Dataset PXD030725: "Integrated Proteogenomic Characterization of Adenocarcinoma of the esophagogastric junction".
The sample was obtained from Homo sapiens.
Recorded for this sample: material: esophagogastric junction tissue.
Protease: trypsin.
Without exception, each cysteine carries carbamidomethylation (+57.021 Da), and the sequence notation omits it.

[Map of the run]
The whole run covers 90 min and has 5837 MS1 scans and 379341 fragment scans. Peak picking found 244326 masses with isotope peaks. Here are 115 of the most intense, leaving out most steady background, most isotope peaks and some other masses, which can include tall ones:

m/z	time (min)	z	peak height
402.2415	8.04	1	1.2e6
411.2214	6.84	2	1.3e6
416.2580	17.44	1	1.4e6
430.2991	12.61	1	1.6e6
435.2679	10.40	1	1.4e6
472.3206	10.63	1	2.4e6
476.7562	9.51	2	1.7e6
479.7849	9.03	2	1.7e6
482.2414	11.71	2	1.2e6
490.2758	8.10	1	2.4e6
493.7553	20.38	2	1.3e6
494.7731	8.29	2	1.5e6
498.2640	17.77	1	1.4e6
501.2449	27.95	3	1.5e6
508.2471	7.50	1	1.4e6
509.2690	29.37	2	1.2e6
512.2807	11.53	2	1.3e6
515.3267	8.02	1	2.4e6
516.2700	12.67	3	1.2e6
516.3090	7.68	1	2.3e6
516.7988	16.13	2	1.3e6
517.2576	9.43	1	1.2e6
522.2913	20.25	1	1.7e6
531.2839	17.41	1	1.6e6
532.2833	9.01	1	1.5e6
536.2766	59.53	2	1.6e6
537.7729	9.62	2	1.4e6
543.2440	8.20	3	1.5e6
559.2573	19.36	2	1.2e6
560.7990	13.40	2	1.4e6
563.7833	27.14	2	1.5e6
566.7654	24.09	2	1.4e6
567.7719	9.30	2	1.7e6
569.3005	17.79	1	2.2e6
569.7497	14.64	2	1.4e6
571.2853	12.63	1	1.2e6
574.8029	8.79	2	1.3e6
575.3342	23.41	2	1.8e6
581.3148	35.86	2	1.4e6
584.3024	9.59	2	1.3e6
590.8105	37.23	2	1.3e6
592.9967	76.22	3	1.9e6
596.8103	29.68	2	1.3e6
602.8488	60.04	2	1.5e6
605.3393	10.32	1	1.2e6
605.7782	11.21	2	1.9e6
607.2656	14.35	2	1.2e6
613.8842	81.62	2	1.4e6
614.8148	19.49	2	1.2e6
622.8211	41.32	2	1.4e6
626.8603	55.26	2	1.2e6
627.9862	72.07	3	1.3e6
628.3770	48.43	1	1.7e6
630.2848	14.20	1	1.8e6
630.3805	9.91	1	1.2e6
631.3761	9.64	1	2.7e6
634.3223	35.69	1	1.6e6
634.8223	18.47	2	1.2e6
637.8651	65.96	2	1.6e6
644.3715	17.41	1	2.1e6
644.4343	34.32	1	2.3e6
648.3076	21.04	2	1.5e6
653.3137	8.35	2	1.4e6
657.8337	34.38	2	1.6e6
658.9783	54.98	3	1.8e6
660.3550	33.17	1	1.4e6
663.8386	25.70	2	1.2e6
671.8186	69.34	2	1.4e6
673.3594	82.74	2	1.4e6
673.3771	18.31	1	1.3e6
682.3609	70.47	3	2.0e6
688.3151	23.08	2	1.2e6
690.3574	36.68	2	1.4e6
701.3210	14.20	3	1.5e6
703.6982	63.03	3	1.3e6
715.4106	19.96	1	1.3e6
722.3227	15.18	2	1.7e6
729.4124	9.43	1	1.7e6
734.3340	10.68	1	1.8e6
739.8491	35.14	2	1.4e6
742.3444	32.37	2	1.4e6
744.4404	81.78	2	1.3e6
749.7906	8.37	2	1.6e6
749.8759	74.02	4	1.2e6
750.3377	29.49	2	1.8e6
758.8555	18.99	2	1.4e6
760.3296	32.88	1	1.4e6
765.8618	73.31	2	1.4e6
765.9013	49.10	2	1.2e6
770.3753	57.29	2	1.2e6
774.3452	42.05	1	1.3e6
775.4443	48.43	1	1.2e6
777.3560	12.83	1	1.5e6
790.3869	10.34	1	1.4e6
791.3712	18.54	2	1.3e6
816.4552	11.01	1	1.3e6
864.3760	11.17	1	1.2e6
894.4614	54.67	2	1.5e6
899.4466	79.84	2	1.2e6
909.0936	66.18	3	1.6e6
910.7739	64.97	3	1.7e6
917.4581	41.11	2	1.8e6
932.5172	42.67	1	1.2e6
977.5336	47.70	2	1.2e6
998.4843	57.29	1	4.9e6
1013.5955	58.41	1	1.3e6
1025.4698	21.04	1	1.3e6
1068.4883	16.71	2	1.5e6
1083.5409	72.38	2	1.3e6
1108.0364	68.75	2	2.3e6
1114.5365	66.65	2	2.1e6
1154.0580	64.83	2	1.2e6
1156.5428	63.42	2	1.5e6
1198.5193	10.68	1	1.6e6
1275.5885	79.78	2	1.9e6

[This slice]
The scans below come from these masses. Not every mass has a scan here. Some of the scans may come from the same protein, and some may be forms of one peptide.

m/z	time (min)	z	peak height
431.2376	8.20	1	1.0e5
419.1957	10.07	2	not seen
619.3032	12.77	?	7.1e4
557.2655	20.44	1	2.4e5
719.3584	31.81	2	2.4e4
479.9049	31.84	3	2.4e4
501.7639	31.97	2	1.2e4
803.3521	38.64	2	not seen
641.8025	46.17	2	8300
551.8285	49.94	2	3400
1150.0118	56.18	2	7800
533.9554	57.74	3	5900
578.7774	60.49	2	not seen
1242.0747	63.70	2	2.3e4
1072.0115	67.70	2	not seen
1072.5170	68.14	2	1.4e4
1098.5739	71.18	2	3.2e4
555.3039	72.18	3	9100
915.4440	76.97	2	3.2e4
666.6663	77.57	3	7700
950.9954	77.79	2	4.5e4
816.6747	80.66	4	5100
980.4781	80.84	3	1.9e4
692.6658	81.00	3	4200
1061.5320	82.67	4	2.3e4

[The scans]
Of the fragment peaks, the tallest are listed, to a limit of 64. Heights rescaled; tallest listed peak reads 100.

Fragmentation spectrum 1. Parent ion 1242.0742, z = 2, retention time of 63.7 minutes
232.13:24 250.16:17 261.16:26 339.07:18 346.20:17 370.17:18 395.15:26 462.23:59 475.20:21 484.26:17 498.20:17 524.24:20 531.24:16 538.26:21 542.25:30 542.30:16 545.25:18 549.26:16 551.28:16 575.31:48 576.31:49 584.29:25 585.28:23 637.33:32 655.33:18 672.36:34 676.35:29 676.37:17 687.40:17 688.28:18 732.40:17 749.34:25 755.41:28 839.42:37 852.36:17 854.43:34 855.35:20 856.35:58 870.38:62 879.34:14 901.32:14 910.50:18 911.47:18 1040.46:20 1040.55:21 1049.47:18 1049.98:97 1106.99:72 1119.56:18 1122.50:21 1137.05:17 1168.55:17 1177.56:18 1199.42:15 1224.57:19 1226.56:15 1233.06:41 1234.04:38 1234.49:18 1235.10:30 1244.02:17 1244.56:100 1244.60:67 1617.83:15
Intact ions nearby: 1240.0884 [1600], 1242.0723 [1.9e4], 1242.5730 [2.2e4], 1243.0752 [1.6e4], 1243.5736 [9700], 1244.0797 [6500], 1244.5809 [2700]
Marked peaks:
232.13: y2
462.23: y4
575.31: y5
676.35: y6
839.42: y7
1168.55: y10
1049.47: y19^2
584.29: b6
655.33: b7
854.43: b9
1244.56: b12
1040.46: y19-H2O^2
637.33: b7-H2O
1226.56: b12-H2O
1233.06: prec-H2O^2
Rank 1: ALSNPTAQAECTAEEAYTLTEGR - fairly high
Protein: NAD-dependent malic enzyme, mitochondrial (ME2, P23368)

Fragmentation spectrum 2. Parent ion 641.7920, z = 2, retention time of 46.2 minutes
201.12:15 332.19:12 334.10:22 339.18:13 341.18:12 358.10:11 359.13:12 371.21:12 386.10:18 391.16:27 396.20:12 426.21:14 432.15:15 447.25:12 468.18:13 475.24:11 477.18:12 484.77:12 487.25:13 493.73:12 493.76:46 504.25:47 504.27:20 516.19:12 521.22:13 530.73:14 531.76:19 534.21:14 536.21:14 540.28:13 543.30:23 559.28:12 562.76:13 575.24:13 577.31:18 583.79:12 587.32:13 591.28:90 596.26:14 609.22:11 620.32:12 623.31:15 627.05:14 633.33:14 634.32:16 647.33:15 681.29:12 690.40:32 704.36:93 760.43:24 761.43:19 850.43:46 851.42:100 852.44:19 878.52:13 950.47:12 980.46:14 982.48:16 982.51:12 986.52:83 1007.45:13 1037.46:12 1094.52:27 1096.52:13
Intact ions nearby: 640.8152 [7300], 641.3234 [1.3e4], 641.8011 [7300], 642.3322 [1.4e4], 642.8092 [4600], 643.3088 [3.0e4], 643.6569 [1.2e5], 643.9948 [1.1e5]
Marked peaks:
504.25: y4
591.28: y5
704.36: y6
851.42: y7
426.21: y7^2
980.46: y8
1094.52: y9
432.15: b4
1007.45: b9
391.16: internal NEF
Rank 1: GMNEFISPMEK - high
Protein: Vacuolar protein sorting-associated protein 8 homolog (VPS8, Q8N3P4)

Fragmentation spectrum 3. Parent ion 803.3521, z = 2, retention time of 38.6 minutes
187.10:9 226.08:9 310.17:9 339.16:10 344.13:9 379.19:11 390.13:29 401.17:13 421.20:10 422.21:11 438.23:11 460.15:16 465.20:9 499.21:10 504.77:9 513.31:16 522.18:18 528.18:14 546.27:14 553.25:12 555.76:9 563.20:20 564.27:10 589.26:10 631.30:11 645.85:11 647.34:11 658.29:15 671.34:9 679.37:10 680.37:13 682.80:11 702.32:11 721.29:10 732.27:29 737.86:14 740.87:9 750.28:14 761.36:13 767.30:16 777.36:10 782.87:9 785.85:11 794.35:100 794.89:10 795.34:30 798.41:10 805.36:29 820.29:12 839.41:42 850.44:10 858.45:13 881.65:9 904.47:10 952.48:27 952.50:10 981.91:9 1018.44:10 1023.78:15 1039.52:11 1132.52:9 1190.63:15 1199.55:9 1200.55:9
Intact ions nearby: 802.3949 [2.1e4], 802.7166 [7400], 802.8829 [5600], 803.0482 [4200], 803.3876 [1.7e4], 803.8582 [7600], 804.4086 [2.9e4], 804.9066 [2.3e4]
Marked peaks:
438.23: y3
679.37: y5
839.41: y6
952.50: y7
1039.52: y8
1199.55: y9
767.30: b6
421.20: y3-NH3
390.13: b3-NH3
750.28: b6-NH3
794.35: prec-H2O^2
1200.55: y9+i
Rank 1: QDYCSICLQQYK - high
Protein: Vacuolar protein sorting-associated protein 8 homolog (VPS8, Q8N3P4)

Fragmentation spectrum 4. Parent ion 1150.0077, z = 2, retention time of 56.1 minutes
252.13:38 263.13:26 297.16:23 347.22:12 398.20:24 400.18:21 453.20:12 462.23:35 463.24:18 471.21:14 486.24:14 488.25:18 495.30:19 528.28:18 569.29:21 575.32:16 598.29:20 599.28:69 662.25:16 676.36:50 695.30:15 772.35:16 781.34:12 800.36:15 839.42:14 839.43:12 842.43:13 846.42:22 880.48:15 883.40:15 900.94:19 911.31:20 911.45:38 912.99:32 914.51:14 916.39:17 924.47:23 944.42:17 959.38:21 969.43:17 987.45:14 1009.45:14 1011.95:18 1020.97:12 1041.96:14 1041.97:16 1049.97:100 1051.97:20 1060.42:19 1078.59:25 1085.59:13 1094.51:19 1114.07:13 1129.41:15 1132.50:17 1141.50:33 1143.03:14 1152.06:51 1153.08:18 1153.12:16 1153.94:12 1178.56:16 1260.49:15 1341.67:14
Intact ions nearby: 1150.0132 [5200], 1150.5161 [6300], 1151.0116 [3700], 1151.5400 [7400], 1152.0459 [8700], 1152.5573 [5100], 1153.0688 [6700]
Relative to scan 1, the neutral mass is about 184.13 Da lighter. The peaks in common include that scan's y4, y5, y6 and y7. Moved by the same mass: that scan's b12 to 1060.42 (b10 here).
Marked peaks:
462.23: y4
575.32: y5
676.36: y6
839.42: y7
400.18: b4
599.28: b6
959.38: b9
1060.42: b10
1260.49: b12
453.20: b5-H2O
781.34: b8-H2O
1141.50: prec-NH3^2
398.20: internal PTAQ
Rank 1: SNPTAQAECTAEEAYTLTEGR - medium
Protein: NAD-dependent malic enzyme, mitochondrial (ME2, P23368), if the peptide is right

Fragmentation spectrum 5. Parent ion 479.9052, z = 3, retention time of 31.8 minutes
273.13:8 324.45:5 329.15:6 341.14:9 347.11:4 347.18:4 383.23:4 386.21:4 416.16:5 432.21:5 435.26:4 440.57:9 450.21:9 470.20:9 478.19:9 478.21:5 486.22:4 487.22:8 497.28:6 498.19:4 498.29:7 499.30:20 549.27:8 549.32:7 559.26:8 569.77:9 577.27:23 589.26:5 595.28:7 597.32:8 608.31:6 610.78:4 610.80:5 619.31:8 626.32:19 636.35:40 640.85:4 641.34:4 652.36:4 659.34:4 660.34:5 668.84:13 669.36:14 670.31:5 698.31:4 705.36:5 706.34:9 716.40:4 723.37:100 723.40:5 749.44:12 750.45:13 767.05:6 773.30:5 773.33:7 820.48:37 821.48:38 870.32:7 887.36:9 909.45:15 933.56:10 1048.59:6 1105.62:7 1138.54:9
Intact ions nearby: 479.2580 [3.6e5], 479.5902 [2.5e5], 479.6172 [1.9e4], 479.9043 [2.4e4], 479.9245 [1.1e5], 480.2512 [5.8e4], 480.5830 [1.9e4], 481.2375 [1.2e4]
Marked peaks:
383.23: y3
497.28: y4
626.32: y5
723.37: y6
909.45: y7
1138.54: y9
569.77: y9^2
608.31: y5-H2O
705.36: y6-H2O
706.34: y6-NH3
610.78: y10-NH3^2
698.31: b6-NH3
329.15: internal VDN
341.14: internal PEN
416.16: internal DNW
478.21: internal PENH
577.27: internal PENHV
Rank 1: SIVDNWPENHVK - high
Protein: NAD-dependent malic enzyme, mitochondrial (ME2, P23368)
Probably co-isolated: VGSSGDIALHINPR, 3+, precursor 479.25. Ions: y3 386.21, y4 499.30, y5 636.35, y6 749.44, y7 820.48, y8 933.56, y9 1048.59

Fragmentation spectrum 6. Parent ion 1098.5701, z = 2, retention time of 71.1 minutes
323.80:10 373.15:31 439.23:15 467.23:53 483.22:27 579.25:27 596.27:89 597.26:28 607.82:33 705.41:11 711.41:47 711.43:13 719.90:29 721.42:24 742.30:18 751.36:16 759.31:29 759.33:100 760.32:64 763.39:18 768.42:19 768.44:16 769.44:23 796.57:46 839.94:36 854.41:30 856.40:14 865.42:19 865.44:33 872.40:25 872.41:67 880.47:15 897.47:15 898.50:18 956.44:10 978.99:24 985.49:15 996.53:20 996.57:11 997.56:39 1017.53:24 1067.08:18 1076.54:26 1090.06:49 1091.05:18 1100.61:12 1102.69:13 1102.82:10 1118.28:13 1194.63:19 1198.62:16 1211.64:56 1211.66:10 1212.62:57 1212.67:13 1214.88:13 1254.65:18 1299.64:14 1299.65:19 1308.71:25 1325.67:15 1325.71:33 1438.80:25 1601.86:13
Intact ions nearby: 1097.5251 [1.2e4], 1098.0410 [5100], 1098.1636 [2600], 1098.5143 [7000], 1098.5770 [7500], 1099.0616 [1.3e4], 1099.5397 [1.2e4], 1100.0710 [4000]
Marked peaks:
711.41: y6
768.44: y7
897.47: y8
996.53: y9
1211.64: y11
467.23: b4
596.27: b5
759.33: b6
872.41: b7
985.49: b8
1299.65: b11
1194.63: y11-NH3
579.25: b5-NH3
742.30: b6-NH3
854.41: b7-H2O
439.23: a4
1090.06: prec-NH3^2
Rank 1: [-17.0265]-QINQEYLISQVEGHQVSLK - high
Protein: EKC/KEOPS complex subunit TPRKB (TPRKB, Q9Y3C4)

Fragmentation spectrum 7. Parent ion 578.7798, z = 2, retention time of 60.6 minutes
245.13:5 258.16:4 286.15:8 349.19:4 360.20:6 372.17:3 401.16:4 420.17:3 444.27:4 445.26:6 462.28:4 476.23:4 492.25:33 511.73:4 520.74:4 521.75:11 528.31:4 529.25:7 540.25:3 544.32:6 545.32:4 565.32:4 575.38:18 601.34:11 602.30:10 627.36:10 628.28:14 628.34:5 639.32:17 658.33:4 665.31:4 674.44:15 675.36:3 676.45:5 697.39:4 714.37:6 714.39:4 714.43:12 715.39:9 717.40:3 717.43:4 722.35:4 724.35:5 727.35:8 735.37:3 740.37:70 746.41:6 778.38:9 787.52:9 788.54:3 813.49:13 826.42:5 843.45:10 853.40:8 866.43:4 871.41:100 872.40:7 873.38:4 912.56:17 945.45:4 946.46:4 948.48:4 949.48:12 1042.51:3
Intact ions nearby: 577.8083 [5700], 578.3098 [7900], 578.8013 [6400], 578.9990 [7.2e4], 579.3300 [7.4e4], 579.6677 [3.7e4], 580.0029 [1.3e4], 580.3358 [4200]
Marked peaks:
492.25: y4
639.32: y5
740.37: y6
871.41: y7
529.25: y8^2
286.15: b2
665.31: b5
722.35: y6-H2O
853.40: y7-H2O
520.74: y8-NH3^2
258.16: a2
245.13: internal FP
Rank 1: VWMTFPYGR - high
Protein: Vacuolar protein sorting-associated protein 8 homolog (VPS8, Q8N3P4)

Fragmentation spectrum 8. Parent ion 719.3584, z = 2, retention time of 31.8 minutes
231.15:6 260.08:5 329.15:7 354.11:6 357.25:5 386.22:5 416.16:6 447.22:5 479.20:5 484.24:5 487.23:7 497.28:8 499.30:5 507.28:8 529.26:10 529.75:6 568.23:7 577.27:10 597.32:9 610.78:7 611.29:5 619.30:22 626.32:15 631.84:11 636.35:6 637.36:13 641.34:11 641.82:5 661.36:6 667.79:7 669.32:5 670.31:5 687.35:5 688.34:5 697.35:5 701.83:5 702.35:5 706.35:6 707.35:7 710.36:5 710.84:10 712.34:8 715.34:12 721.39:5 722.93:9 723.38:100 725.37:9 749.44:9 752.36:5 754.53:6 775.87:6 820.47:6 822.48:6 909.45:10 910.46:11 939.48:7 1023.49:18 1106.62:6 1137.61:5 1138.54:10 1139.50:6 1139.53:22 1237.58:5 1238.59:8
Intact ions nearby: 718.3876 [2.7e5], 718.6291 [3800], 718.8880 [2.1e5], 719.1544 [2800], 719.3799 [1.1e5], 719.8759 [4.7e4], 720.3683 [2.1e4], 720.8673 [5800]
The same neutral mass as scan 5, at another charge and at about the same time. Recurring here: scan 5's y4, y5, y6 and y7.
Marked peaks:
497.28: y4
626.32: y5
723.38: y6
909.45: y7
1023.49: y8
1237.58: y10
619.30: y10^2
529.26: b5
715.34: b6
706.35: y6-NH3
610.78: y10-NH3^2
710.36: prec-H2O^2
710.84: prec-NH3^2
416.16: internal DNW
577.27: internal PENHV
910.46: y7+i
1238.59: y10+i
Rank 1: SIVDNWPENHVK - high
Protein: NAD-dependent malic enzyme, mitochondrial (ME2, P23368)

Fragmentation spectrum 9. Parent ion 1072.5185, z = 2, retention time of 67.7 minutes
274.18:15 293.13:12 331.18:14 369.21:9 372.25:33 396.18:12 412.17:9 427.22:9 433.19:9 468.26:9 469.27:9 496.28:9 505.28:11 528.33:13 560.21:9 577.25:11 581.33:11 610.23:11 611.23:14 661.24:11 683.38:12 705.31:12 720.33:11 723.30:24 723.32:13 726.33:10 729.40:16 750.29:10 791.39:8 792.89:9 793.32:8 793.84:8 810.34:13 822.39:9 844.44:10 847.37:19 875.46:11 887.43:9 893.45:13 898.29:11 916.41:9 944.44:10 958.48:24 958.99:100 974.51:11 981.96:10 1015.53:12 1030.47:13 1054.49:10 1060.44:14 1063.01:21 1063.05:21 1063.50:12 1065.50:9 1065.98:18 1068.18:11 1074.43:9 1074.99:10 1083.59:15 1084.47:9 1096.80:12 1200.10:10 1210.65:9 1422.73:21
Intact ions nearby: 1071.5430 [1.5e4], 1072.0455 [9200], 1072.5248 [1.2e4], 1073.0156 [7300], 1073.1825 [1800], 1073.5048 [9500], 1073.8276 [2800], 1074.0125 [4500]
Marked peaks:
581.33: y5
1083.59: y10
610.23: b5
723.32: b6
810.34: b7
1060.44: b9
705.31: b6-H2O
793.32: b7-NH3
1063.01: prec-H2O^2
1063.50: prec-NH3^2
611.23: b5+i
Rank 1: ACYQSISSYGGQIFYLGTK selected as M+1 - low
Protein: Vacuolar protein sorting-associated protein 8 homolog (VPS8, Q8N3P4), if the peptide is right

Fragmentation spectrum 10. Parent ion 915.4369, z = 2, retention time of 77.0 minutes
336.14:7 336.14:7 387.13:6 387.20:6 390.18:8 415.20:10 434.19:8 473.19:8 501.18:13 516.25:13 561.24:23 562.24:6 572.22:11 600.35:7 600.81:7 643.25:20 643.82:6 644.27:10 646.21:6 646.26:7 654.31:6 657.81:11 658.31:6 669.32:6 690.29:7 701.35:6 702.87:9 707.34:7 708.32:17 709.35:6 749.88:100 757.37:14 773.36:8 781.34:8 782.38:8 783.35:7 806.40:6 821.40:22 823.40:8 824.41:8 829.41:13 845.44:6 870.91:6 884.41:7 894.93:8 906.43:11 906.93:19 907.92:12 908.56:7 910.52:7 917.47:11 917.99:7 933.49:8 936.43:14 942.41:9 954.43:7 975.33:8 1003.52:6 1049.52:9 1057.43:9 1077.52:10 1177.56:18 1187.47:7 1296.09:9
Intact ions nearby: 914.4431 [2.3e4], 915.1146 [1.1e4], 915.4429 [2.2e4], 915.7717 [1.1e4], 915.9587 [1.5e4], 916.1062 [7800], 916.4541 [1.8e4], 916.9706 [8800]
Marked peaks:
561.24: y4
708.32: y5
821.40: y6
936.43: y7
1049.52: y8
1177.56: y9
657.81: y10^2
415.20: b3
516.25: b4
690.29: y5-H2O
387.20: a3
906.43: prec-H2O^2
906.93: prec-NH3^2
Rank 1: [+42.0106]-MQLTHQLDLFPECR - high
Protein: EKC/KEOPS complex subunit TPRKB (TPRKB, Q9Y3C4)

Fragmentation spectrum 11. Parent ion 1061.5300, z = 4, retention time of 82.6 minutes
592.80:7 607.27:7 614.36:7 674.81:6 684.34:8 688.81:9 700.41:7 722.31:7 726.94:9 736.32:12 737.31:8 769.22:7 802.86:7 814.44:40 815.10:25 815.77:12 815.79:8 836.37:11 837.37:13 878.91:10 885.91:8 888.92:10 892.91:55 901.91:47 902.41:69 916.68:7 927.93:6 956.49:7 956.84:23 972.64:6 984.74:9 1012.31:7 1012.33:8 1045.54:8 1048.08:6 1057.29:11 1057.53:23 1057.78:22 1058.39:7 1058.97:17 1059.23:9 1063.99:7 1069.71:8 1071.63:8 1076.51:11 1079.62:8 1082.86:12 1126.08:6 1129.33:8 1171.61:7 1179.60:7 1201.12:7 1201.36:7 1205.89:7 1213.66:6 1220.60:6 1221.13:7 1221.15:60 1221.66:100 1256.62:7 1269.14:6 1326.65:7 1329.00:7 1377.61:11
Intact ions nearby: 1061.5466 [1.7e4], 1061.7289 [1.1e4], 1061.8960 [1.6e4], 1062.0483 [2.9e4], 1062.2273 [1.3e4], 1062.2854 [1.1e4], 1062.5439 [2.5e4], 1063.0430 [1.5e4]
Marked peaks:
700.41: y8
726.94: y15^2
1221.15: y24^2
814.44: y24^3
607.27: b5
736.32: b6
688.81: b12^2
901.91: b16^2
836.37: b15-H2O^2
892.91: b16-H2O^2
1057.29: prec-NH3^4
902.41: b16^2+i
1057.53: prec-NH3^4+i
1057.78: prec-NH3^4+2i
1221.66: y24^2+i
Rank 1: IDSYQEPFTHSAPESIPDTFEDAVNILKPSTIIGVAGAGR - low
Protein: NAD-dependent malic enzyme, mitochondrial (ME2, P23368), if the peptide is right

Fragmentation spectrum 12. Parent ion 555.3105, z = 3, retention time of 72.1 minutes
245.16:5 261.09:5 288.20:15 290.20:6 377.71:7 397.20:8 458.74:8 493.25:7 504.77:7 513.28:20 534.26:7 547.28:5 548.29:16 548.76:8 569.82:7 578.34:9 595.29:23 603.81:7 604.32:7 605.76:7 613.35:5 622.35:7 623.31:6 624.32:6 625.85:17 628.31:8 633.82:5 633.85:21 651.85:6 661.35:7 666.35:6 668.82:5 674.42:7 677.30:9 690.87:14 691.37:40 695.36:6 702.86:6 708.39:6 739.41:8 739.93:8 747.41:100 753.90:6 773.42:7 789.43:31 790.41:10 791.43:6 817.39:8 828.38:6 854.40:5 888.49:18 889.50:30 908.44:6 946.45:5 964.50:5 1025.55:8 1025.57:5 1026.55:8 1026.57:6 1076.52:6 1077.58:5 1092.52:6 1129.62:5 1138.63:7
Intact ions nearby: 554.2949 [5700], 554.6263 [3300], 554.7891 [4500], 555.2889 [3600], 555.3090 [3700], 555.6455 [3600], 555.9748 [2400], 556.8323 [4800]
Marked peaks:
288.20: y2
548.29: y4
789.43: y6
888.49: y7
1025.55: y8
513.28: y8^2
1138.63: y9
569.82: y9^2
633.85: y10^2
690.87: y11^2
747.41: y12^2
504.77: y8-NH3^2
622.35: b6-NH3
493.25: internal NQLH
1026.55: y8+i
Rank 1: GILNQLHVQLMELR - high
Protein: Extracellular sulfatase Sulf-1 (SULF1, Q8IWU6)

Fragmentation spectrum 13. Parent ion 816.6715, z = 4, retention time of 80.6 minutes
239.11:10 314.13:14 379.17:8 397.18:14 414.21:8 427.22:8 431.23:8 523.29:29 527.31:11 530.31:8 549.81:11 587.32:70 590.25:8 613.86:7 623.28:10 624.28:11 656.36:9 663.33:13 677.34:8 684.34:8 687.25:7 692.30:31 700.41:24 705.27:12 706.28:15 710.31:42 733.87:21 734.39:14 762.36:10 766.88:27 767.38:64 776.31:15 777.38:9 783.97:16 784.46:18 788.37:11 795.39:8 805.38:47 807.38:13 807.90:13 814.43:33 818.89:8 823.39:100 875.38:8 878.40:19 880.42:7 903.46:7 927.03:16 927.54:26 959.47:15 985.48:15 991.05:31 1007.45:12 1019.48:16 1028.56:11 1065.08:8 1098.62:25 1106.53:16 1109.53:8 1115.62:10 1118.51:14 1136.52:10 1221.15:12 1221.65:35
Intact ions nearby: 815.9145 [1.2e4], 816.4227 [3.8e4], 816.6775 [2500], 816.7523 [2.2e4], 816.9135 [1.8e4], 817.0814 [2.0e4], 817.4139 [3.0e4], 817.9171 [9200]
Marked peaks:
431.23: y5
530.31: y6
587.32: y7
700.41: y8
1098.62: y12
549.81: y12^2
613.86: y13^2
783.97: y16^2
991.05: y20^2
1221.15: y24^2
814.43: y24^3
239.11: b2
397.18: b4
623.28: b6
710.31: b7
823.39: b8
1136.52: b11
1019.48: b19^2
414.21: y5-NH3
379.17: b4-H2O
692.30: b7-H2O
805.38: b8-H2O
1118.51: b11-H2O
795.39: a8
314.13: internal PES
590.25: internal PDTFE
705.27: internal PDTFED
784.46: y16^2+i
1221.65: y24^2+i
Rank 1: THSAPESIPDTFEDAVNILKPSTIIGVAGAGR - fairly high
Protein: NAD-dependent malic enzyme, mitochondrial (ME2, P23368)

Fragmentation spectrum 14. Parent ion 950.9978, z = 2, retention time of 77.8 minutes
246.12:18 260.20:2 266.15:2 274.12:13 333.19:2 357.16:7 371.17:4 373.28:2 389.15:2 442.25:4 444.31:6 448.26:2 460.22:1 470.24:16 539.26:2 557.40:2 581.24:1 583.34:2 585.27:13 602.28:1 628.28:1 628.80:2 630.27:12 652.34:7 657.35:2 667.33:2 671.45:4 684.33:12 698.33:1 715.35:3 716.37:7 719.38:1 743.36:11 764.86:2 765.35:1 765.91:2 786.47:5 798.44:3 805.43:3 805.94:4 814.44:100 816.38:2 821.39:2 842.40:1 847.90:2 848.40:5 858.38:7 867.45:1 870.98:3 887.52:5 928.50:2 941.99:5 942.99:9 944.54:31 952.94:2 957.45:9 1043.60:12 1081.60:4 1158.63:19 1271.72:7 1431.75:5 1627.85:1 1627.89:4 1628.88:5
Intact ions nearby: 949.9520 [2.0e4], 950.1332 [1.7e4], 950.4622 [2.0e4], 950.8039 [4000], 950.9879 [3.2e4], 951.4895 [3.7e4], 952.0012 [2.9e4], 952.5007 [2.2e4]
Marked peaks:
260.20: y2
373.28: y3
444.31: y4
557.40: y5
671.45: y6
786.47: y7
887.52: y8
944.54: y9
1043.60: y10
1158.63: y11
1271.72: y12
1431.75: y13
716.37: y13^2
765.91: y14^2
1627.85: y15
814.44: y15^2
870.98: y16^2
274.12: b2
371.17: b3
470.24: b4
630.27: b5
743.36: b6
858.38: b7
957.45: b8
805.43: y15-H2O^2
805.94: y15-NH3^2
246.12: a2
442.25: a4
602.28: a5
941.99: prec-H2O^2
357.16: internal PVC
585.27: internal PVCID
684.33: internal PVCIDV
Rank 1: CLPVCIDVGTDNIALLK - high
Protein: NAD-dependent malic enzyme, mitochondrial (ME2, P23368)

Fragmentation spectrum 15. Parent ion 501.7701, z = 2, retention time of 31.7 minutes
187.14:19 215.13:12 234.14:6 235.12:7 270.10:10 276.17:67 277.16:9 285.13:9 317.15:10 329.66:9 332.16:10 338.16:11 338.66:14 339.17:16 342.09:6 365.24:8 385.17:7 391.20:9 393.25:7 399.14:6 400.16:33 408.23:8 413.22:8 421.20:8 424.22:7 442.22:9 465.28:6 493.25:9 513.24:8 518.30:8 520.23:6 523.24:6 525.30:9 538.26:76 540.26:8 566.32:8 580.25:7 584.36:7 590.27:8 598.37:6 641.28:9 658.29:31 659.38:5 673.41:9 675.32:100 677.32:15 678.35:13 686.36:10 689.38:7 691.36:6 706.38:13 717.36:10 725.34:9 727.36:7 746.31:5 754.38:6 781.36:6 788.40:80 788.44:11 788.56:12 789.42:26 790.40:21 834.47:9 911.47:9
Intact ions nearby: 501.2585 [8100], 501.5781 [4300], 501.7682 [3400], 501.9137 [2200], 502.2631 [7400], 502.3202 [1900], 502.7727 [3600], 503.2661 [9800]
Marked peaks:
276.17: y2
538.26: y4
675.32: y5
338.16: y5^2
788.40: y6
465.28: b4
658.29: y5-NH3
187.14: a2
400.16: internal HFD
513.24: internal LHFD
Rank 1: TLLHFDTR - high
Protein: Vacuolar protein sorting-associated protein 8 homolog (VPS8, Q8N3P4)

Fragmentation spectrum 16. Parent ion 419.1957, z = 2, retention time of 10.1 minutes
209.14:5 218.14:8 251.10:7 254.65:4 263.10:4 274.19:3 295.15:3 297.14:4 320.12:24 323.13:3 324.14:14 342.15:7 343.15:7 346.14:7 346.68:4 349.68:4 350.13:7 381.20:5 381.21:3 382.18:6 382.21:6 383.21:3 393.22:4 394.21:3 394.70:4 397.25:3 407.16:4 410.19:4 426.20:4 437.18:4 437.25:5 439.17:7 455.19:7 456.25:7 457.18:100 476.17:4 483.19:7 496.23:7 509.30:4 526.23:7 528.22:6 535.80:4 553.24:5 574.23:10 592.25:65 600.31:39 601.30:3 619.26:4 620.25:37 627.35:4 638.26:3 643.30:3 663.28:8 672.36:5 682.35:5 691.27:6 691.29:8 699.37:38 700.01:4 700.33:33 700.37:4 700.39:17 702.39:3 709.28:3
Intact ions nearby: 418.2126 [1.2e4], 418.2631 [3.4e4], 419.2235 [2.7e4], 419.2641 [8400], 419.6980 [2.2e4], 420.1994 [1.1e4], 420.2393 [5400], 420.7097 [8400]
Marked peaks:
381.21: y3
496.23: y4
643.30: y5
700.33: y6
342.15: b3
457.18: b4
620.25: b5
691.29: b6
324.14: b3-H2O
439.17: b4-H2O
592.25: a5
663.28: a6
410.19: prec-H2O^2
483.19: internal GFDY
Rank 1: HGFDYAK - high
Protein: Extracellular sulfatase Sulf-1 (SULF1, Q8IWU6)

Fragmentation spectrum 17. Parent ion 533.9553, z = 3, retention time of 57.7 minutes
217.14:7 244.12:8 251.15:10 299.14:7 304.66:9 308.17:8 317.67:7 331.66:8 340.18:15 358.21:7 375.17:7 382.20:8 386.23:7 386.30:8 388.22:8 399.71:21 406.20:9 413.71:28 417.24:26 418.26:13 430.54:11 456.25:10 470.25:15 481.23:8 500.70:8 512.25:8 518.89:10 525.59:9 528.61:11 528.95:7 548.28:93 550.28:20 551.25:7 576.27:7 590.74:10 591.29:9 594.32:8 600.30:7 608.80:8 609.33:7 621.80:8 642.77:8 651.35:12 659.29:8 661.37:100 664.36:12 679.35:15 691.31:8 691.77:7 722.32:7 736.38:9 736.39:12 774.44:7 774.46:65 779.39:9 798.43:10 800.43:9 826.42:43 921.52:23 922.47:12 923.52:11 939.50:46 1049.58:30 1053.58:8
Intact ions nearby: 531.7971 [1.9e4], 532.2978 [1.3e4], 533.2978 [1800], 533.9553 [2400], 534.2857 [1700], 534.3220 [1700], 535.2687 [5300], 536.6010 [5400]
Marked peaks:
417.24: y3
548.28: y4
661.37: y5
774.46: y6
921.52: y7
1049.58: y9
736.39: y13^2
304.66: b6^2
679.35: b7
340.18: b7^2
826.42: b8
413.71: b8^2
939.50: b9
470.25: b9^2
591.29: b6-NH3
331.66: b7-NH3^2
922.47: b9-NH3
651.35: a7
800.43: prec^2
251.15: internal IH
308.17: internal IHG
358.21: internal LIM
Rank 1: KGDIHGAFLIMLER - high
Protein: Vacuolar protein sorting-associated protein 8 homolog (VPS8, Q8N3P4)

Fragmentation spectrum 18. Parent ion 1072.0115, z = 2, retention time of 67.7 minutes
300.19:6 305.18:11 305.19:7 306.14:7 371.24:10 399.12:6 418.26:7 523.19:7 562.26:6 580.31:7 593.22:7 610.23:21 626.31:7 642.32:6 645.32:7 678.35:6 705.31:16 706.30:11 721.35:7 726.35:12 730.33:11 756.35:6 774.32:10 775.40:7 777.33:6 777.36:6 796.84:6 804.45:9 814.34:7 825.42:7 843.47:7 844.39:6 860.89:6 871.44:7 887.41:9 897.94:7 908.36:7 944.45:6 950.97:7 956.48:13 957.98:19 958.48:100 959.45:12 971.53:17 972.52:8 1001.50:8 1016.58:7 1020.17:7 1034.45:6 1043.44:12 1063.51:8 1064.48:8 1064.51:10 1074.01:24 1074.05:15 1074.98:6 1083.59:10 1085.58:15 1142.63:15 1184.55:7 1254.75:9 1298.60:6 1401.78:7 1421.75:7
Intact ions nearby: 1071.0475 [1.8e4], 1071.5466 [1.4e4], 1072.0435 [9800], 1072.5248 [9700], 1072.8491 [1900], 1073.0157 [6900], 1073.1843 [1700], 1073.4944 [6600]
Marked peaks:
305.18: y3
418.26: y4
1083.59: y10
956.48: y17^2
523.19: b4
610.23: b5
705.31: b6-H2O
706.30: b6-NH3
1063.51: prec-NH3^2
Rank 1: ACYQSISSYGGQIFYLGTK - fairly high
Protein: Vacuolar protein sorting-associated protein 8 homolog (VPS8, Q8N3P4)

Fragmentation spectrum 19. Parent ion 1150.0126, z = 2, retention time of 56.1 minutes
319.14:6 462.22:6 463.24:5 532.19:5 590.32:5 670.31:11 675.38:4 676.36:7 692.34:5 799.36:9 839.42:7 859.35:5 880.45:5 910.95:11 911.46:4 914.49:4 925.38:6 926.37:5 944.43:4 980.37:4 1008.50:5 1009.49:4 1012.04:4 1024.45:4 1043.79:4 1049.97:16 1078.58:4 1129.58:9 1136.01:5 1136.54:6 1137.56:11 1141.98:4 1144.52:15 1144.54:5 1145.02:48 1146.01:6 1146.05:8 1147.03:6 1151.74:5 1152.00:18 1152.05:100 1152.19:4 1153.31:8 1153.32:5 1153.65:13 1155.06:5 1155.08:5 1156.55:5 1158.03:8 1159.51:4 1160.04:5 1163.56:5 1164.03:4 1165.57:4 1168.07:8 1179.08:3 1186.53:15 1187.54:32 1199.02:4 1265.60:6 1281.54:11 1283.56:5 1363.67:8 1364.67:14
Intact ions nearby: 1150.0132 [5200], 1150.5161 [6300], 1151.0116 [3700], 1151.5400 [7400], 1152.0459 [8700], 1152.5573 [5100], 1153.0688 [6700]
Against scan 1, this peptide measures about 184.12 Da lighter. Recurring here: that scan's y4, y6 and y7. Shifted by that mass: scan 1's b9 to 670.31 (b7 here).
Marked peaks:
462.22: y4
676.36: y6
839.42: y7
670.31: b7
799.36: b8
Rank 1: SNPTAQAECTAEEAYTLTEGR - medium
Protein: NAD-dependent malic enzyme, mitochondrial (ME2, P23368), if the peptide is right

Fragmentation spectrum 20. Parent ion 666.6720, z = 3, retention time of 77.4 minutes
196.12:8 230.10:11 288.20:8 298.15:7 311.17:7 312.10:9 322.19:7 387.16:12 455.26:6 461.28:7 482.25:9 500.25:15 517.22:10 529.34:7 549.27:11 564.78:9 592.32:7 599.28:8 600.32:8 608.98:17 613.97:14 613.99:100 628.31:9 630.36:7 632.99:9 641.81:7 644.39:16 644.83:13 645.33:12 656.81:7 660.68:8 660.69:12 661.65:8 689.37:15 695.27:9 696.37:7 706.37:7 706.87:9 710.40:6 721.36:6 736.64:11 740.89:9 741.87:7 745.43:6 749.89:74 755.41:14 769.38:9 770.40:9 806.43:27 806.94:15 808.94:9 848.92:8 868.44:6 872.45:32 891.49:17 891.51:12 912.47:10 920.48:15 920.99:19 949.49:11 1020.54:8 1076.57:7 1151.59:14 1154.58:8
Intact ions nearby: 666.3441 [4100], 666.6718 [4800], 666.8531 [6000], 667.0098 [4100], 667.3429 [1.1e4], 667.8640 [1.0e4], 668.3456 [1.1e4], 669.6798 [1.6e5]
Marked peaks:
529.34: y4
322.19: y5^2
891.51: y7
1020.54: y8
1151.59: y9
644.83: y10^2
749.89: y12^2
806.43: y13^2
920.48: y15^2
613.99: y15^3
632.99: y16^3
387.16: b4
500.25: b5
710.40: b7
912.47: b16^2
740.89: y12-H2O^2
482.25: b5-H2O
660.68: prec-H2O^3
461.28: internal LPIH
689.37: internal PMLPIH
920.99: y15^2+i
Rank 1: TGPMLPIHMEFTNILQR - high
Protein: Extracellular sulfatase Sulf-1 (SULF1, Q8IWU6)

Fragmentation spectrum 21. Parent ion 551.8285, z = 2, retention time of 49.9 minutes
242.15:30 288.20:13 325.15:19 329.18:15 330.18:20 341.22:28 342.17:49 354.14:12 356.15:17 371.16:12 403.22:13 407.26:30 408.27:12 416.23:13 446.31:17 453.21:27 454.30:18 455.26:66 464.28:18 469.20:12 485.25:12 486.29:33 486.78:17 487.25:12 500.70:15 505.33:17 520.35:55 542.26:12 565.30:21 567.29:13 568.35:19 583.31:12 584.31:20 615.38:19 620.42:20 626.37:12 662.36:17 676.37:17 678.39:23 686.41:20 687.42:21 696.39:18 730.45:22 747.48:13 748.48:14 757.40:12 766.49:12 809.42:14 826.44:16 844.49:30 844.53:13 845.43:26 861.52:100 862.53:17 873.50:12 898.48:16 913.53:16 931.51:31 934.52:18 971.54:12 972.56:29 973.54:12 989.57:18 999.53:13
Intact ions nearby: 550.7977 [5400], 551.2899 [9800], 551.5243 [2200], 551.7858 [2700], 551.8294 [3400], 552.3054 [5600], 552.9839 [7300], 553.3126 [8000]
Marked peaks:
407.26: y3
520.35: y4
747.48: y6
861.52: y7
989.57: y8
242.15: b2
583.31: b5
696.39: b6
730.45: y6-NH3
844.49: y7-NH3
972.56: y8-NH3
486.78: y8-NH3^2
565.30: b5-H2O
678.39: b6-H2O
342.17: internal NQV
371.16: internal QNQ
454.30: internal QVLL
455.26: internal NQVL
Rank 1: LQNQVLLFK - high
Protein: Vacuolar protein sorting-associated protein 8 homolog (VPS8, Q8N3P4)

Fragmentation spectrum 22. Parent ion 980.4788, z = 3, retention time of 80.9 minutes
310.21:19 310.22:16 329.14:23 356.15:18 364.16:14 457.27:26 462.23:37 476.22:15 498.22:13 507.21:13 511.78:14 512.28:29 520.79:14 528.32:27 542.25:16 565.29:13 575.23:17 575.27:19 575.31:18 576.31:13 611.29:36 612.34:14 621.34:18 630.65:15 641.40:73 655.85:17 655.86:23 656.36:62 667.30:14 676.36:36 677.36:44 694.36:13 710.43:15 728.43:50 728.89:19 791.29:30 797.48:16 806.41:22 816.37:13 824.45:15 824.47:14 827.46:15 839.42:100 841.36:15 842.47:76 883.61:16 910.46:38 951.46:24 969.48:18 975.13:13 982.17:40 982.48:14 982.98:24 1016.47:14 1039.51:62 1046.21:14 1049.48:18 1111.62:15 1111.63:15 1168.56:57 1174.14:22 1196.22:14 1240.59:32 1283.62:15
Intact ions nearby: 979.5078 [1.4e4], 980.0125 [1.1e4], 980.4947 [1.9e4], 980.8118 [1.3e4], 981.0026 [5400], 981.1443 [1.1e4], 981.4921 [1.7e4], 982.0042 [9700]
Relative to scan 1, the neutral mass is about 456.28 Da heavier. The peaks in common include that scan's y4, y5, y6, y7, y10 and y19^2. Moved by the same mass: that scan's b7 to 1111.62 (b11 here).
Marked peaks:
462.23: y4
575.31: y5
676.36: y6
839.42: y7
910.46: y8
1039.51: y9
1168.56: y10
1049.48: y19^2
310.22: b3
457.27: b4
528.32: b5
641.40: b6
728.43: b7
842.47: b8
1111.62: b11
611.29: y11-H2O^2
710.43: b7-H2O
824.47: b8-H2O
329.14: internal QAE
Rank 1: PVIFALSNPTAQAECTAEEAYTLTEGR - high
Protein: NAD-dependent malic enzyme, mitochondrial (ME2, P23368)

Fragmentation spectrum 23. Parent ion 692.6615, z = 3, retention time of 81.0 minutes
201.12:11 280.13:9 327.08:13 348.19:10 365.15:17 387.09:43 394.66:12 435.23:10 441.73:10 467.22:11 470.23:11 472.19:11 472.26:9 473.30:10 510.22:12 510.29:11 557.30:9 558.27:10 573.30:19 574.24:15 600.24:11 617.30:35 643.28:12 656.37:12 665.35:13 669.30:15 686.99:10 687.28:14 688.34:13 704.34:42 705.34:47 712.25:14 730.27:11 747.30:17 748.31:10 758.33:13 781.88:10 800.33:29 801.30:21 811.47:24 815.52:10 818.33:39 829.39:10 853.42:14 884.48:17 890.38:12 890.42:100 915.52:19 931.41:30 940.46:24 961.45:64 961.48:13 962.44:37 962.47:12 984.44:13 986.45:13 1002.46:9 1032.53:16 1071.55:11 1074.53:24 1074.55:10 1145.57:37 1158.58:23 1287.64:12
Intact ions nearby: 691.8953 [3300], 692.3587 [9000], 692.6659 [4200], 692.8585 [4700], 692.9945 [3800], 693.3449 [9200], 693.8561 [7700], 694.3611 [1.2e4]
Marked peaks:
470.23: y4
617.30: y5
704.34: y6
890.42: y7
961.45: y8
1074.53: y9
1145.57: y10
573.30: y10^2
665.35: y12^2
747.30: b6
818.33: b7
931.41: b8
1002.46: b9
387.09: b3-NH3
600.24: b5-H2O
730.27: b6-NH3
800.33: b7-H2O
801.30: b7-NH3
984.44: b9-H2O
686.99: prec-NH3^3
Rank 1: QDCLTEALALAWSFHEGK - high
Protein: Vacuolar protein sorting-associated protein 8 homolog (VPS8, Q8N3P4)

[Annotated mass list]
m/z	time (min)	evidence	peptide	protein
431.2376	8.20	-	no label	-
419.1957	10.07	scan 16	HGFDYAK	SULF1
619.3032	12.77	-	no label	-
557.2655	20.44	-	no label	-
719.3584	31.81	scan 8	SIVDNWPENHVK	ME2
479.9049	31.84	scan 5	SIVDNWPENHVK	ME2
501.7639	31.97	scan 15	TLLHFDTR	VPS8
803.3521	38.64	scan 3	QDYCSICLQQYK	VPS8
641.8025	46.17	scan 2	GMNEFISPMEK	VPS8
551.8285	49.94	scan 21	LQNQVLLFK	VPS8
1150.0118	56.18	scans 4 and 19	SNPTAQAECTAEEAYTLTEGR (uncertain)	ME2, if the peptide is right
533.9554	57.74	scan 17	KGDIHGAFLIMLER	VPS8
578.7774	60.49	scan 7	VWMTFPYGR	VPS8
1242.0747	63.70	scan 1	ALSNPTAQAECTAEEAYTLTEGR	ME2
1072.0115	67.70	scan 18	ACYQSISSYGGQIFYLGTK	VPS8
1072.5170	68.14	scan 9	ACYQSISSYGGQIFYLGTK selected as M+1 (uncertain)	VPS8, if the peptide is right
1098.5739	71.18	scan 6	[-17.0265]-QINQEYLISQVEGHQVSLK	TPRKB
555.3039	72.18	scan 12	GILNQLHVQLMELR	SULF1
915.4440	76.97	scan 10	[+42.0106]-MQLTHQLDLFPECR	TPRKB
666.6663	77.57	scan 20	TGPMLPIHMEFTNILQR	SULF1
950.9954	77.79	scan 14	CLPVCIDVGTDNIALLK	ME2
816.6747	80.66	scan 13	THSAPESIPDTFEDAVNILKPSTIIGVAGAGR	ME2
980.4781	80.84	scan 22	PVIFALSNPTAQAECTAEEAYTLTEGR	ME2
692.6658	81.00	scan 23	QDCLTEALALAWSFHEGK	VPS8
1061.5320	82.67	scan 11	IDSYQEPFTHSAPESIPDTFEDAVNILKPSTIIGVAGAGR (uncertain)	ME2, if the peptide is right

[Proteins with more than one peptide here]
- Scans 1, 5, 8, 13, 14 and 22: 5 peptides of NAD-dependent malic enzyme, mitochondrial (ME2, P23368). These scans cover residues 145-156, 198-214, 366-397 and 414-440 of its 584 residues. Scans 4, 11 and 19 may belong here too.
- Scans 2, 3, 7, 15, 17, 18, 21 and 23: 8 peptides of Vacuolar protein sorting-associated protein 8 homolog (VPS8, Q8N3P4). These scans cover residues 337-345, 472-490, 510-527, 689-699, 779-786, 995-1003, 1079-1092 and 1255-1266 of its 1428 residues. Scan 9 may belong here too.
- Scans 6 and 10: 2 peptides of EKC/KEOPS complex subunit TPRKB (TPRKB, Q9Y3C4). These scans cover residues 1-14 and 116-134 of its 175 residues.
- Scans 12, 16 and 20: 3 peptides of Extracellular sulfatase Sulf-1 (SULF1, Q8IWU6). These scans cover residues 182-188, 264-280 and 820-833 of its 871 residues.